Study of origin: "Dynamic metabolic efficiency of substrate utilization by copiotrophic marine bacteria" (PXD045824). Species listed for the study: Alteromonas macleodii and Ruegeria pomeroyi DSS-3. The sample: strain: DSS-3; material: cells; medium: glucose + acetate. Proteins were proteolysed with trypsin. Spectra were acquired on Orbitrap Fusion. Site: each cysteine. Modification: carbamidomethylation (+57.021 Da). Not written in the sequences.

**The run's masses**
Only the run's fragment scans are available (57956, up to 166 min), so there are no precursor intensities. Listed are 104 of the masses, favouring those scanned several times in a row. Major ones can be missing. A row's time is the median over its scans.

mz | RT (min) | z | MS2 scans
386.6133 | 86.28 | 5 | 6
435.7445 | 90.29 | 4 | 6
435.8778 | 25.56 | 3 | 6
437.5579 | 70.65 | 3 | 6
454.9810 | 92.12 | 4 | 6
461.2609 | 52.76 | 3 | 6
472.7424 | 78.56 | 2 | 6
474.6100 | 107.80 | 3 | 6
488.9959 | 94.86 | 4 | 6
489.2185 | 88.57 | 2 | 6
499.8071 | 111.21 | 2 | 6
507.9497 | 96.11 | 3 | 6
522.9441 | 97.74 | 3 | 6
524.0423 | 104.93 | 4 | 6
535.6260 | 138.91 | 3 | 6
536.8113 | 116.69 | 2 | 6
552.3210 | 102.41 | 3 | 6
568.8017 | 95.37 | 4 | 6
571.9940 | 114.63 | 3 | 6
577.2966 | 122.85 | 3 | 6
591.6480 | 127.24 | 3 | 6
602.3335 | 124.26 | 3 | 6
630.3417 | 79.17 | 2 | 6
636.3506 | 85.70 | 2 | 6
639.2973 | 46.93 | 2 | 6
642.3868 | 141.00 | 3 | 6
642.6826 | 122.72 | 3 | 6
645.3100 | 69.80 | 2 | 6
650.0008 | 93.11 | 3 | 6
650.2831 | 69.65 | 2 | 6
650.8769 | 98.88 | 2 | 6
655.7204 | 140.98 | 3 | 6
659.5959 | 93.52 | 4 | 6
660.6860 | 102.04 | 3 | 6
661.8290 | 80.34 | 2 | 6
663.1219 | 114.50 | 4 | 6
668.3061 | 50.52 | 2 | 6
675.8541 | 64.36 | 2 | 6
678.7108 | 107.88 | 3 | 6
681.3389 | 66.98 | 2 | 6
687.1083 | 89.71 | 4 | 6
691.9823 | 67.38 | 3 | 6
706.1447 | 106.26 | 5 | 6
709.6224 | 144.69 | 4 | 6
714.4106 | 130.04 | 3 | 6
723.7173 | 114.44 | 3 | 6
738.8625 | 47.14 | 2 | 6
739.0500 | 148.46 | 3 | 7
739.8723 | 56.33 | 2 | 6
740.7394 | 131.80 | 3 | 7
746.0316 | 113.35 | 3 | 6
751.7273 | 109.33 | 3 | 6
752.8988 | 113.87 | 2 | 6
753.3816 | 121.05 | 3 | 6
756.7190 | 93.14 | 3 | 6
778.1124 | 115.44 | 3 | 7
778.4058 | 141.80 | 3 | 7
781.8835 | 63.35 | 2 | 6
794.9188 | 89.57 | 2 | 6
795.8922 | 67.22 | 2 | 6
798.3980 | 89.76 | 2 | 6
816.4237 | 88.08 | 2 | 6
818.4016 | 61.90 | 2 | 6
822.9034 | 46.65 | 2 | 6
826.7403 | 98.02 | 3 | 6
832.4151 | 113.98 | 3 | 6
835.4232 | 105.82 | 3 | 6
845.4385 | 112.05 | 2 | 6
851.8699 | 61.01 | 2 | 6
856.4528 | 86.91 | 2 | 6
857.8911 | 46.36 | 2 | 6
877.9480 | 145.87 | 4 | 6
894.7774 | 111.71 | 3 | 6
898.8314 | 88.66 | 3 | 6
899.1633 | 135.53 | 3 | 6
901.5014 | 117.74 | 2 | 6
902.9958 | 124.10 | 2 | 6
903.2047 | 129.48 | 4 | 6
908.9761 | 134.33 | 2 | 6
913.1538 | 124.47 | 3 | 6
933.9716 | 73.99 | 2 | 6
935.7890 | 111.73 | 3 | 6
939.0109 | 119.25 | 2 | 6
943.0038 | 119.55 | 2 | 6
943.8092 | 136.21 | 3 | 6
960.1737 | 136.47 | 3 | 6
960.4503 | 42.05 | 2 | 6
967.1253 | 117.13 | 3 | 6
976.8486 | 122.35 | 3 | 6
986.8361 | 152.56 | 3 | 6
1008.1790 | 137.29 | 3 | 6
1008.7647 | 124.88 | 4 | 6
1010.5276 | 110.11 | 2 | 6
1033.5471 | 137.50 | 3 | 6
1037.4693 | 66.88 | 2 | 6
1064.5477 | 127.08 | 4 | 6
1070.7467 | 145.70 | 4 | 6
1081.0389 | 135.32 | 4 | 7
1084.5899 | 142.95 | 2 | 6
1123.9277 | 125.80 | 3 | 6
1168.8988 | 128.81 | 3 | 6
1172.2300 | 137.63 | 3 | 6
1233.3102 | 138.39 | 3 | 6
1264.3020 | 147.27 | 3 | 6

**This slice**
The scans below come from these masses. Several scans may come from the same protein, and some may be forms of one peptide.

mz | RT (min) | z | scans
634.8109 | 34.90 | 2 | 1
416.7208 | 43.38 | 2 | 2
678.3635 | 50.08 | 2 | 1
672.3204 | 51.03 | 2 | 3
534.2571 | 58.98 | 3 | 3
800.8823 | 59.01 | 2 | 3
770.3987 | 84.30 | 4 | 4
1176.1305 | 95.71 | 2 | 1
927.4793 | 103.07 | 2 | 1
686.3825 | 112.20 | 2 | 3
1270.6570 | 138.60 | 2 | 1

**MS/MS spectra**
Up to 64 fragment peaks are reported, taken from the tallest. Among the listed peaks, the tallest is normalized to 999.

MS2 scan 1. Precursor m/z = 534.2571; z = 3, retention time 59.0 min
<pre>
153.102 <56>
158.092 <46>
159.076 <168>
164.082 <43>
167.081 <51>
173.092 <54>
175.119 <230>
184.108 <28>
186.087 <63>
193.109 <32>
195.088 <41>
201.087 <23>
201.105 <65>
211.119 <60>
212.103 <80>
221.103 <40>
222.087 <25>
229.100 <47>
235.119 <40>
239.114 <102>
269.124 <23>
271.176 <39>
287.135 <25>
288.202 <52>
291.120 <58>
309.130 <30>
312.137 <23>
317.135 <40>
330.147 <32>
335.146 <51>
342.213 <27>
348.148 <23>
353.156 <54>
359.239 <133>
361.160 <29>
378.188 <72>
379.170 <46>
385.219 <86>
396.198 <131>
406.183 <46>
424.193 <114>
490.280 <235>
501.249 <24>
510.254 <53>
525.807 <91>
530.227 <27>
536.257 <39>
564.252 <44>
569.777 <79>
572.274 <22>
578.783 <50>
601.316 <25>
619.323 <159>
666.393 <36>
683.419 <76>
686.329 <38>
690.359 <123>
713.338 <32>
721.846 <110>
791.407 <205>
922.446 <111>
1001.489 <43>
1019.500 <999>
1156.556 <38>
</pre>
Best candidate: GTANTHPMTAEMALR (0.99)
Protein: Phosphoglucosamine mutase (glmM, Q5LTP9)
Fragment assignments: 158.092 y1-NH3+, 159.076 b2+, 173.092 int(TA), 175.119 y1+, 186.087 int(AN), 201.087 int(AE), 201.105 int(PM-CO), 211.119 int(TH-CO), 212.103 b3-H2O+, 221.103 int(TH-H2O), 229.100 int(PM), 235.119 int(HP), 239.114 int(TH), 269.124 int(TAN-H2O), 271.176 y2-NH3+, 287.135 int(TAN), 288.202 y2+, 312.137 int(PMT-H2O), 330.147 int(PMT), 335.146 int(NTH-H2O), 342.213 y3-NH3+, 353.156 int(NTH), 359.239 y3+, 424.193 int(ANTH), 490.280 y4+, 501.249 y9-H2O++, 510.254 y9++, 530.227 int(PMTAE), 564.252 b6-H2O+, 569.777 y10-H2O++, 578.783 y10++, 601.316 y5-H2O+, 619.323 y5+, 686.329 y12++, 690.359 y6+, 713.338 y13-NH3++, 721.846 y13++, 791.407 y7+, 922.446 y8+, 1001.489 y9-H2O+, 1019.500 y9+, 1156.556 y10+

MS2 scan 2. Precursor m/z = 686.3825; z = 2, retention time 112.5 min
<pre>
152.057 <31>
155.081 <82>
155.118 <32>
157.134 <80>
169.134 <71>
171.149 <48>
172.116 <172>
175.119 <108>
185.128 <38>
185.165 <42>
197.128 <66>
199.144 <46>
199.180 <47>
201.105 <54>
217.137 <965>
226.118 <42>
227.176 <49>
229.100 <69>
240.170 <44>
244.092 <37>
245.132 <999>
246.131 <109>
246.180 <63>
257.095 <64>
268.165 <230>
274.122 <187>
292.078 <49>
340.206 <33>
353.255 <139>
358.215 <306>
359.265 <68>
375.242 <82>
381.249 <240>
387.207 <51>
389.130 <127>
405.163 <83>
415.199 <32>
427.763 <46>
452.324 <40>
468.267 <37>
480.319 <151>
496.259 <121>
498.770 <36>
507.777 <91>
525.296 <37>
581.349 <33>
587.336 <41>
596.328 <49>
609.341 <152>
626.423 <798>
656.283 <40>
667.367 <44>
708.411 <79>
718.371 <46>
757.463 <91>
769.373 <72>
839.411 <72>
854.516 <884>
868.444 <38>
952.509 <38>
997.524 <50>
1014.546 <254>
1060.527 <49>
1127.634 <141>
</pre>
Best candidate: MLLCPMPGLIVK (0.99)
Protein: Propionyl-CoA carboxylase alpha chain (pccA, Q5LUF3)
Fragment assignments: 155.081 int(PG), 199.180 int(LL-CO), 201.105 int(PM-CO), 217.137 a2+, 227.176 int(LL), 229.100 int(PM), 245.132 b2+, 246.180 y2+, 268.165 int(PGL), 274.122 int(LC), 340.206 b3-H2O+, 358.215 b3+, 359.265 y3+, 381.249 int(PGLI), 387.207 int(LLC), 389.130 int(CPM), 427.763 y8++, 480.319 int(PGLIV), 496.259 int(PMPGL), 507.777 y9++, 609.341 int(PMPGLI), 626.423 y6+, 757.463 y7+, 854.516 y8+, 997.524 y9-NH3+, 1014.546 y9+, 1127.634 y10+

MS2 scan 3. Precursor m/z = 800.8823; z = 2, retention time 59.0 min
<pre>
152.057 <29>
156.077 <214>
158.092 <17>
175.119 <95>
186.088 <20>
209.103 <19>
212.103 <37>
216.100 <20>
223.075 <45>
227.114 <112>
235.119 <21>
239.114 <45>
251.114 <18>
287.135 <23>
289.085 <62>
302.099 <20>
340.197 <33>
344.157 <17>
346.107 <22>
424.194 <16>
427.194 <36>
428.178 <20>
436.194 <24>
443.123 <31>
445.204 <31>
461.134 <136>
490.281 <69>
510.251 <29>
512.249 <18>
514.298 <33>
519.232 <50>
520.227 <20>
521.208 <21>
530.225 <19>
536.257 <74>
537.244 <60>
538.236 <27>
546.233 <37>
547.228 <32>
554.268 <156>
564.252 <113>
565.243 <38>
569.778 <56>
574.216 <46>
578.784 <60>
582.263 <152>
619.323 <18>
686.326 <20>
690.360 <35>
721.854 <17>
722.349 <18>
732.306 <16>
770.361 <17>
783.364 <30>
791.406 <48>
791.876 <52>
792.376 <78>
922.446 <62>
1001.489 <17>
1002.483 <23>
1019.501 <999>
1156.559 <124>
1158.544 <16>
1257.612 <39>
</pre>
Same neutral mass as scan 1, at another charge and at about the same time. The peaks in common include that scan's y7+, y8+, y9+, y9++, y10+, y10++, y12++ and y13++.
Best candidate: GTANTHPMTAEMALR (0.99)
Protein: Phosphoglucosamine mutase (glmM, Q5LTP9)
Fragment assignments: 158.092 y1-NH3+, 175.119 y1+, 186.088 int(AN), 212.103 b3-H2O+, 216.100 int(NT), 235.119 int(HP), 239.114 int(TH), 287.135 int(TAN), 344.157 b4+, 424.194 int(ANTH), 427.194 b5-H2O+, 428.178 b5-NH3+, 445.204 b5+, 490.281 y4+, 510.251 y9++, 530.225 int(PMTAE), 554.268 a6+, 564.252 b6-H2O+, 569.778 y10-H2O++, 578.784 y10++, 582.263 b6+, 619.323 y5+, 686.326 y12++, 690.360 y6+, 721.854 y13++, 791.406 y7+, 791.876 p-H2O++, 792.376 p-NH3++, 922.446 y8+, 1001.489 y9-H2O+, 1002.483 y9-NH3+, 1019.501 y9+, 1156.559 y10+, 1257.612 y11+

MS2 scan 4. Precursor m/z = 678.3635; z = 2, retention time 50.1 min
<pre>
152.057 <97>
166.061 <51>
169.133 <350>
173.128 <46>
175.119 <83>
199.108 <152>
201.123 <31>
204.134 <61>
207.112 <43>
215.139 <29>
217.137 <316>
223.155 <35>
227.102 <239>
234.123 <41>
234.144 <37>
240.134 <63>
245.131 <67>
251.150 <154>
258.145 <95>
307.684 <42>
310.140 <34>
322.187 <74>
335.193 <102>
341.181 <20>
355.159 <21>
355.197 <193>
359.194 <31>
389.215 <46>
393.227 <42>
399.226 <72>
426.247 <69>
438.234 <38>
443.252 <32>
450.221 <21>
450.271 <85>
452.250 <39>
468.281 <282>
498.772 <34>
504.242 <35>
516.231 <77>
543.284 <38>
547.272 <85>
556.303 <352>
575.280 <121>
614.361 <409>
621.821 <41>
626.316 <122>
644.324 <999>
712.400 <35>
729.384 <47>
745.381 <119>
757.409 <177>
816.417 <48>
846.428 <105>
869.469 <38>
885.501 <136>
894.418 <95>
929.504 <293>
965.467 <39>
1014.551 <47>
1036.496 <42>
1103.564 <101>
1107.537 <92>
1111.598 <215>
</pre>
Best candidate: LMPEKLPPDTSK (0.99)
Protein: Propionyl-CoA carboxylase alpha chain (pccA, Q5LUF3)
Fragment assignments: 217.137 a2+, 234.144 y2+, 245.131 b2+, 310.140 int(PPD), 335.193 y3+, 355.197 int(PEK), 443.252 y8++, 450.221 y4+, 468.281 int(PEKL), 498.772 y9-H2O++, 547.272 y5+, 556.303 y10++, 621.821 y11++, 626.316 y6-H2O+, 644.324 y6+, 712.400 b6+, 757.409 y7+, 885.501 y8+, 1014.551 y9+, 1111.598 y10+
Likely co-fragmented peptide: LHAAAPETDTFGK/2 at m/z 679.34, with 204.134 y2+, 251.150 b2+, 322.187 b3+, 393.227 b4+, 452.250 y4+, 894.418 y8+, 1036.496 y10+, 1107.537 y11+

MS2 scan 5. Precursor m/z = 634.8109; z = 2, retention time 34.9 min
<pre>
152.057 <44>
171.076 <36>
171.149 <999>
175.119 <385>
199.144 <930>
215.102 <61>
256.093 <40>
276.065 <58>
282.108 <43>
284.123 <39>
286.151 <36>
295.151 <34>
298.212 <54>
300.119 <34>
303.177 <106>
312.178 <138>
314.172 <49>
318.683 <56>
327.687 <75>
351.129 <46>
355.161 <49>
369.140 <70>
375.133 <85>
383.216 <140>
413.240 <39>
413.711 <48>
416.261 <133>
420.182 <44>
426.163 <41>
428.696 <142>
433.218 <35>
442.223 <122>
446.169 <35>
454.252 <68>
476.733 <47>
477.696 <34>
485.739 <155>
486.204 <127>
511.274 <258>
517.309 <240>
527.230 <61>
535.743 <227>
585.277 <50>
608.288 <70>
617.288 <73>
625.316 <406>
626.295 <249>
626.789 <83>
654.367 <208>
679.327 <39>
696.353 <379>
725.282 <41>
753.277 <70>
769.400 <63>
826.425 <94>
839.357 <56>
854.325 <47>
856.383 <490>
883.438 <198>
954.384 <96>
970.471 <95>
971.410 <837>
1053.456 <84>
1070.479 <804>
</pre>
Best candidate: VVVDCANGAAHR (0.99)
Protein: Phosphoglucosamine mutase (glmM, Q5LTP9)
Fragment assignments: 171.149 a2+, 175.119 y1+, 199.144 b2+, 215.102 int(VD), 276.065 int(DC), 295.151 y2-NH3+, 298.212 b3+, 312.178 y2+, 314.172 int(VVD), 375.133 int(VDC), 383.216 y3+, 413.240 b4+, 420.182 y8-NH3++, 428.696 y8++, 446.169 int(VDCA), 454.252 y4+, 477.696 y9-NH3++, 486.204 y9++, 511.274 y5+, 527.230 y10-NH3++, 535.743 y10++, 585.277 y11++, 608.288 y6-NH3+, 625.316 y6+, 626.295 p-NH3++, 679.327 y7-NH3+, 696.353 y7+, 839.357 y8-NH3+, 856.383 y8+, 954.384 y9-NH3+, 971.410 y9+, 1053.456 y10-NH3+, 1070.479 y10+

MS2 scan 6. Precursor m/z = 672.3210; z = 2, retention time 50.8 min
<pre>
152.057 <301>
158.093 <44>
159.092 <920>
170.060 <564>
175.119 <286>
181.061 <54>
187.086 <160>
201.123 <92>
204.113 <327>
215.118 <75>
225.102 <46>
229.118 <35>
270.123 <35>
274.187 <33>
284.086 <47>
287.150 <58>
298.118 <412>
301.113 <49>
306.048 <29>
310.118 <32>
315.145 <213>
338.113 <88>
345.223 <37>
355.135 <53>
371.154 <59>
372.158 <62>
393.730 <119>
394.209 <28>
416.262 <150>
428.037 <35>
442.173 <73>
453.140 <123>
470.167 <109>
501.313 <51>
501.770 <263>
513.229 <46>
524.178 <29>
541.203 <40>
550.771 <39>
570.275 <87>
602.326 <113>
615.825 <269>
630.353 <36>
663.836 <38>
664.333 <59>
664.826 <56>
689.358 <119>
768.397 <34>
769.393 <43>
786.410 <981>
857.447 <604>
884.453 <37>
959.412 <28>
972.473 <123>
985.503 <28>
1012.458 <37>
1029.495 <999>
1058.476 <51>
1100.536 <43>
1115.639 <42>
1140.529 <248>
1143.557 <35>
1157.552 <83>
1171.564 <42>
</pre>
Best candidate: WQGDAPSGEAAVR (0.99)
Protein: Propionyl-CoA carboxylase alpha chain (pccA, Q5LUF3)
Fragment assignments: 158.093 y1-NH3+, 159.092 imm. W, 175.119 y1+, 274.187 y2+, 287.150 a2+, 298.118 b2-NH3+, 301.113 int(QGD), 315.145 b2+, 345.223 y3+, 371.154 int(DAPS), 416.262 y4+, 470.167 b4-NH3+, 513.229 int(PSGEAA), 541.203 b5-NH3+, 570.275 y12-H2O++, 602.326 y6+, 689.358 y7+, 768.397 y8-H2O+, 786.410 y8+, 857.447 y9+, 972.473 y10+, 1029.495 y11+, 1140.529 y12-NH3+, 1157.552 y12+

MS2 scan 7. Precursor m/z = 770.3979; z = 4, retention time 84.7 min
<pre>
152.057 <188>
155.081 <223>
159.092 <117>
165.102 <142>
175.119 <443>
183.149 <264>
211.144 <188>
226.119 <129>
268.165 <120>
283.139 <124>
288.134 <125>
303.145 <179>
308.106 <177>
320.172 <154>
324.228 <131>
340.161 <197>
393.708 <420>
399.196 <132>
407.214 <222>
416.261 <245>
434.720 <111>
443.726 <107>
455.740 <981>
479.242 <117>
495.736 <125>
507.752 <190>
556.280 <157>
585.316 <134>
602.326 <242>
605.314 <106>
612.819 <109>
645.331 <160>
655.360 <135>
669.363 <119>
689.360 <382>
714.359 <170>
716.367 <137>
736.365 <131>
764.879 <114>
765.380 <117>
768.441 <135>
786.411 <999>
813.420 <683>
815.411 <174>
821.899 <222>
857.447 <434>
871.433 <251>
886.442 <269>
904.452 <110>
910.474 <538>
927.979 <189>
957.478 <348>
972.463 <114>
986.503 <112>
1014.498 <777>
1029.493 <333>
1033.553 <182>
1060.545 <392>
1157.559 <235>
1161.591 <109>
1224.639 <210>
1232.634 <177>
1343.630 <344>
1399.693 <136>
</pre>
Compared with scan 6, this peptide measures about 1734.94 Da heavier. The peaks in common include that scan's y1+, y4+, y6+, y7+, y8+, y9+, y11+ and y12+.
Best candidate: YRPPAETAAGPLLVNGKWQGDAPSGEAAVR (0.99)
Protein: Propionyl-CoA carboxylase alpha chain (pccA, Q5LUF3)
Fragment assignments: 155.081 int(GP), 159.092 imm. W, 175.119 y1+, 183.149 int(PL-CO), 211.144 int(PL), 226.119 int(AGP), 268.165 int(GPL), 303.145 b2-NH3+, 320.172 b2+, 324.228 int(PLL), 393.708 y8++, 399.196 b7-H2O++, 416.261 y4+, 434.720 b8-H2O++, 443.726 b8++, 479.242 b9++, 507.752 b10++, 556.280 b11++, 585.316 b5+, 602.326 y6+, 612.819 b12++, 669.363 b13++, 689.360 y7+, 714.359 b6+, 736.365 y14++, 764.879 y15++, 765.380 y15++ iso1, 786.411 y8+, 815.411 b7+, 821.899 y16++, 857.447 y9+, 871.433 y17++, 886.442 b8+, 927.979 y18++, 957.478 b9+, 986.503 a10+, 1014.498 b10+, 1029.493 y11+, 1157.559 y12+, 1224.639 b12+, 1343.630 y13+
Likely co-fragmented peptide: LGFVTHIYEPGANPPAGQVADR/3 at m/z 770.39, with 645.331 y6+, 655.360 b6+, 716.367 y7+, 768.441 b7+, 813.420 y8+, 910.474 y9+, 1060.545 b9+, 1399.693 b13+

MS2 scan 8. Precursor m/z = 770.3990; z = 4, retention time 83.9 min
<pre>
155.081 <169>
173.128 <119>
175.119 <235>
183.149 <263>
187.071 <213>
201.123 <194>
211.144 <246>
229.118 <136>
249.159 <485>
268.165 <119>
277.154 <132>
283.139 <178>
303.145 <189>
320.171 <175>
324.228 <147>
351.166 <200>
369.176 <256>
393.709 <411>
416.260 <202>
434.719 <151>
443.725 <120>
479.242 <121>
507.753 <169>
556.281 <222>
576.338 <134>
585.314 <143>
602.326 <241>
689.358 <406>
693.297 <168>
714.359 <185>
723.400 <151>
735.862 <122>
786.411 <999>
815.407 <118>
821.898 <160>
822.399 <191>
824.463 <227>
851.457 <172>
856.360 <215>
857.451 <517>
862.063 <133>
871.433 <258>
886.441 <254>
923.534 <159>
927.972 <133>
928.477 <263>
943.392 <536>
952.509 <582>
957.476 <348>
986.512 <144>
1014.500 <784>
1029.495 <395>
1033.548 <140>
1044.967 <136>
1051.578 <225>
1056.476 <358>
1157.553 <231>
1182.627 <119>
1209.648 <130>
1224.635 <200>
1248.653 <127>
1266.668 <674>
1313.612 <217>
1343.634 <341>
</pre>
Same precursor as scan 7. The peaks in common include scan 7's y8++, y9+, y11+, y12+, y13+, y16++, y17++ and y18++.
Best candidate: YRPPAETAAGPLLVNGKWQGDAPSGEAAVR (0.99)
Protein: Propionyl-CoA carboxylase alpha chain (pccA, Q5LUF3)
Fragment assignments: 155.081 int(GP), 175.119 y1+, 183.149 int(PL-CO), 187.071 int(DA), 211.144 int(PL), 268.165 int(GPL), 303.145 b2-NH3+, 320.171 b2+, 324.228 int(PLL), 393.709 y8++, 416.260 y4+, 434.719 b8-H2O++, 443.725 b8++, 479.242 b9++, 507.753 b10++, 556.281 b11++, 585.314 b5+, 602.326 y6+, 689.358 y7+, 714.359 b6+, 786.411 y8+, 815.407 b7+, 821.898 y16++, 822.399 y16++ iso1, 857.451 y9+, 871.433 y17++, 886.441 b8+, 927.972 y18++, 928.477 y18++ iso1, 952.509 b18-H2O++, 957.476 b9+, 1014.500 b10+, 1029.495 y11+, 1157.553 y12+, 1224.635 b12+, 1343.634 y13+

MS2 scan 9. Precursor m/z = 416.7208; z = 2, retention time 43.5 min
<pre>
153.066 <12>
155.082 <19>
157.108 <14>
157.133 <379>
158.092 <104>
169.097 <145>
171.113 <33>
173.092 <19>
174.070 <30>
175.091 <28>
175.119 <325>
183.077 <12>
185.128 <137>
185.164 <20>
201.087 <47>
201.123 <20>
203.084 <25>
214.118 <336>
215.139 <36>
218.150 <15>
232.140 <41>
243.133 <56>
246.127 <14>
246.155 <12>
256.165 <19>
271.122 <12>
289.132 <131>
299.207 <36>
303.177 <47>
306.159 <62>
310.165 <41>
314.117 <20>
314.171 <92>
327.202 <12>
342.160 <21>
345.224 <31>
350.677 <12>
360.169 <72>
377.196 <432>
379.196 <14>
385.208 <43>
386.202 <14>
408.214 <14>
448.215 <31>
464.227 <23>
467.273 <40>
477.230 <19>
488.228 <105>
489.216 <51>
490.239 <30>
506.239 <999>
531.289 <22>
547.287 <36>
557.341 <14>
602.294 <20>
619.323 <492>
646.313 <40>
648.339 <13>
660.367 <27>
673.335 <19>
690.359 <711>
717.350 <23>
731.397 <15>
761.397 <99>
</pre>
Best candidate: AAAIEAMR (0.99)
Protein: Propionyl-CoA carboxylase alpha chain (pccA, Q5LUF3)
Fragment assignments: 157.108 y1-H2O+, 157.133 int(AI-CO), 158.092 y1-NH3+, 173.092 int(EA-CO), 175.091 int(AM-CO), 175.119 y1+, 183.077 int(EA-H2O), 185.128 int(AI), 201.087 int(EA), 203.084 int(AM), 214.118 b3+, 215.139 int(IE-CO), 243.133 int(IE), 256.165 int(AAI), 289.132 y2-NH3+, 299.207 a4+, 306.159 y2+, 310.165 y5++, 314.171 int(AIE), 327.202 b4+, 360.169 y3-NH3+, 377.196 y3+, 385.208 int(AAIE), 488.228 y4-H2O+, 489.216 y4-NH3+, 506.239 y4+, 602.294 y5-NH3+, 619.323 y5+, 673.335 y6-NH3+, 690.359 y6+, 761.397 y7+

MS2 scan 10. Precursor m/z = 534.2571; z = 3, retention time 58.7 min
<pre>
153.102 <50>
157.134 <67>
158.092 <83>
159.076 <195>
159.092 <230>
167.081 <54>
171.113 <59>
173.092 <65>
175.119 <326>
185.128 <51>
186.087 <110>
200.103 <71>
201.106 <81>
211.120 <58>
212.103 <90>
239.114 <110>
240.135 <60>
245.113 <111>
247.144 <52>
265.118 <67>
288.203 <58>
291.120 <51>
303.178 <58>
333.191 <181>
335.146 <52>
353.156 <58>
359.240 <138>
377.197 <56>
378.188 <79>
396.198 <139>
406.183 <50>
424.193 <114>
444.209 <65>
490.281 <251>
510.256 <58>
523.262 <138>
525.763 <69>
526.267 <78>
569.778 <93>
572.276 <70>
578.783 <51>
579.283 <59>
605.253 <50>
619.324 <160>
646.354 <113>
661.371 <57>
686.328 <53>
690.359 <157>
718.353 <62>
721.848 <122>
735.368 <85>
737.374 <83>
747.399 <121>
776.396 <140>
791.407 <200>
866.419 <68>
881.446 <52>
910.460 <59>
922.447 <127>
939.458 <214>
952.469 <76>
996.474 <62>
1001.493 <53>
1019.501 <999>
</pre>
Same precursor as scan 1 and at about the same time. The peaks in common include scan 1's y6+, y7+, y8+, y9+, y9++, y10++, y12++ and y13++.
Best candidate: GTANTHPMTAEMALR (0.99)
Protein: Phosphoglucosamine mutase (glmM, Q5LTP9)
Fragment assignments: 157.134 int(AL-CO), 158.092 y1-NH3+, 159.076 b2+, 173.092 int(TA), 175.119 y1+, 185.128 int(AL), 186.087 int(AN), 211.120 int(TH-CO), 212.103 b3-H2O+, 239.114 int(TH), 288.203 y2+, 335.146 int(NTH-H2O), 353.156 int(NTH), 359.240 y3+, 424.193 int(ANTH), 490.281 y4+, 510.256 y9++, 569.778 y10-H2O++, 578.783 y10++, 579.283 y10++ iso1, 619.324 y5+, 686.328 y12++, 690.359 y6+, 721.848 y13++, 791.407 y7+, 922.447 y8+, 1001.493 y9-H2O+, 1019.501 y9+
Likely co-fragmented peptide: KYDTNLWK/2 at m/z 534.28, with 333.191 y2+, 661.371 y5+, 735.368 b6+, 776.396 y6+, 939.458 y7+

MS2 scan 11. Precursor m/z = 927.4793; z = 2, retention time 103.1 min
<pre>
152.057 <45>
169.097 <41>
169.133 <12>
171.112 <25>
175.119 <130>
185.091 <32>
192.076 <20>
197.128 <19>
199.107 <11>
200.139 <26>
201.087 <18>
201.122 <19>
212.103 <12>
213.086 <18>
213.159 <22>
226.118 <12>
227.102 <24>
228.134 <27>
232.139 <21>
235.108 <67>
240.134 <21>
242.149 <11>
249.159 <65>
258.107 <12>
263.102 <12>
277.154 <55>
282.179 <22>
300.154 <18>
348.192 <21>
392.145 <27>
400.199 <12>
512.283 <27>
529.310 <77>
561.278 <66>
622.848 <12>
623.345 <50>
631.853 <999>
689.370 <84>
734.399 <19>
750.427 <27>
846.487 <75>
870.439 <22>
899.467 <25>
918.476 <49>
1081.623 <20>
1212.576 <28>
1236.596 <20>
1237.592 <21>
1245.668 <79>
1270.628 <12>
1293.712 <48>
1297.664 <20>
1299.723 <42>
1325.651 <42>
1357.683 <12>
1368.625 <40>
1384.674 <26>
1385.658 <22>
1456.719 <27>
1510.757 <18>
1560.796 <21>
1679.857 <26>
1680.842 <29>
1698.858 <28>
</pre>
Best candidate: LYAEDPYRGFLPSIGR (0.99)
Protein: Propionyl-CoA carboxylase alpha chain (pccA, Q5LUF3)
Fragment assignments: 171.112 int(IG), 175.119 y1+, 185.091 int(PS), 201.087 int(AE), 201.122 int(SI), 213.086 int(DP), 232.139 y2+, 235.108 int(YA), 249.159 a2+, 277.154 b2+, 348.192 b3+, 512.283 y5-NH3+, 529.310 y5+, 622.848 y11-H2O++, 623.345 y11-NH3++, 631.853 y11++, 689.370 y12++, 734.399 int(PYRGFL), 846.487 y8+, 918.476 p-H2O++, 1212.576 b10+, 1245.668 y11-NH3+, 1297.664 a11+, 1325.651 b11+, 1560.796 y14-NH3+, 1679.857 b15+

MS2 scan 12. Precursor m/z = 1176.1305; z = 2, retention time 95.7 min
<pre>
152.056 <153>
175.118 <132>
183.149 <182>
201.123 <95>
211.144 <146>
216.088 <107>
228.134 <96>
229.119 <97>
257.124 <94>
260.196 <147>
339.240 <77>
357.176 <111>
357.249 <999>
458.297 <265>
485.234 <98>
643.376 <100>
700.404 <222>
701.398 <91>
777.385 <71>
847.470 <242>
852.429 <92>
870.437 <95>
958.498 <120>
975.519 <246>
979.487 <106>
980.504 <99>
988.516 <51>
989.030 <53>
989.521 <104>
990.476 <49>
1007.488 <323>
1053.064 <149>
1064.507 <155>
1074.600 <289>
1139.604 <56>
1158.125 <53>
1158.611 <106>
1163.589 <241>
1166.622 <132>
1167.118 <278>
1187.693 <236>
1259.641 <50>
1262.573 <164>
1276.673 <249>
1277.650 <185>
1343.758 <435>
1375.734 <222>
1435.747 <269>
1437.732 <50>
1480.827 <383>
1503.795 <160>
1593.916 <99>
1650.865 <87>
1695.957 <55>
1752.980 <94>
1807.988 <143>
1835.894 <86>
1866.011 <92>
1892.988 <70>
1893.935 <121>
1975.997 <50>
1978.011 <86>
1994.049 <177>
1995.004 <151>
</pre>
Best candidate: not identified
Seems to contain ions of: VEQQNGTLHGVIVQFGGQTPLK/2 at m/z 1175.63, with 229.119 b2+, 260.196 y2+, 357.176 b3+, 357.249 y3+, 458.297 y4+, 485.234 b4+, 643.376 y6+, 847.470 y8+, 870.437 b8+, 975.519 y9+, 1007.488 b9+, 1064.507 b10+, 1074.600 y10+, 1375.734 b13+, 1480.827 y14+, 1503.795 b14+, 1593.916 y15+, 1650.865 b15+, 1866.011 y18+

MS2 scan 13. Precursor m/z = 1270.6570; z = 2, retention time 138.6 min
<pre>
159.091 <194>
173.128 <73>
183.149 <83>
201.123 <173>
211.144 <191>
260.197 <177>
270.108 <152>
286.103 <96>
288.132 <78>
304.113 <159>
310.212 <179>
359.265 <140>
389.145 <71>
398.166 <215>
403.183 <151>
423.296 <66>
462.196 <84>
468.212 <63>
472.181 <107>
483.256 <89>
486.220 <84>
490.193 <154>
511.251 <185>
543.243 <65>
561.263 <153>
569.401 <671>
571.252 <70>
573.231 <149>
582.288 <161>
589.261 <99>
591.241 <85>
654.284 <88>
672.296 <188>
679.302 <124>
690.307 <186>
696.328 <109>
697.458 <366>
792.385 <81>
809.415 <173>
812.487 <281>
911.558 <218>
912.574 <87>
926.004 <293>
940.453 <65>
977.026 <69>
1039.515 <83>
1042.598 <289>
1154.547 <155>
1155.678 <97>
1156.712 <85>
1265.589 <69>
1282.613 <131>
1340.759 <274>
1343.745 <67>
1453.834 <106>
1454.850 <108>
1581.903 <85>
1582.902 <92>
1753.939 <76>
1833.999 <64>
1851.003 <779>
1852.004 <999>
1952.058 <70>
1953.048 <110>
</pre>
Best candidate: VTSDWTPGDQLANLMVDGAPLVLK (0.99)
Protein: Propionyl-CoA carboxylase alpha chain (pccA, Q5LUF3)
Fragment assignments: 159.091 imm. W, 173.128 a2+, 183.149 int(PL-CO), 201.123 b2+, 211.144 int(PL), 260.197 y2+, 270.108 int(PGD), 286.103 int(TSD-H2O), 288.132 int(WT), 304.113 int(TSD), 310.212 int(PLV), 359.265 y3+, 389.145 int(SDW), 398.166 int(PGDQ), 403.183 b4+, 423.296 int(PLVL), 490.193 int(TSDW), 511.251 int(PGDQL), 561.263 a5+, 569.401 y5+, 571.252 b5-H2O+, 582.288 int(PGDQLA), 589.261 b5+, 672.296 b6-H2O+, 690.307 b6+, 697.458 y7+, 812.487 y8+, 911.558 y9+, 926.004 y18++, 1042.598 y10+, 1155.678 y11+, 1340.759 y13+, 1453.834 y14+, 1581.903 y15+, 1582.902 y15+ iso1, 1753.939 y17+, 1851.003 y18+, 1852.004 y18+ iso1, 1952.058 y19+, 1953.048 y19+ iso1

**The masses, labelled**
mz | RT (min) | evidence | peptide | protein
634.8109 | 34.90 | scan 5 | VVVDCANGAAHR | glmM
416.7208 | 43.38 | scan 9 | AAAIEAMR | pccA
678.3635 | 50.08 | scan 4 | LMPEKLPPDTSK | pccA
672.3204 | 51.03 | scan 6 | WQGDAPSGEAAVR | pccA
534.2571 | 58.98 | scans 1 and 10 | GTANTHPMTAEMALR | glmM
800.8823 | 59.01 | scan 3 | GTANTHPMTAEMALR | glmM
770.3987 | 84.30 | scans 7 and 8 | YRPPAETAAGPLLVNGKWQGDAPSGEAAVR | pccA
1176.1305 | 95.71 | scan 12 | not assigned | -
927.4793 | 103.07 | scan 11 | LYAEDPYRGFLPSIGR | pccA
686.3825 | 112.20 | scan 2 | MLLCPMPGLIVK | pccA
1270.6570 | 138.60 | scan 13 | VTSDWTPGDQLANLMVDGAPLVLK | pccA

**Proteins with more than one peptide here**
- Scans 1, 3, 5 and 10: 2 peptides of Phosphoglucosamine mutase (glmM, Q5LTP9). These scans cover residues 12-26 and 177-188 of its 448 residues.
- Scans 2, 4, 6, 7, 8, 9, 11 and 13: 7 peptides of Propionyl-CoA carboxylase alpha chain (pccA, Q5LUF3). These scans cover residues 339-354, 358-387, 417-424, 547-570 and 602-625 of its 681 residues.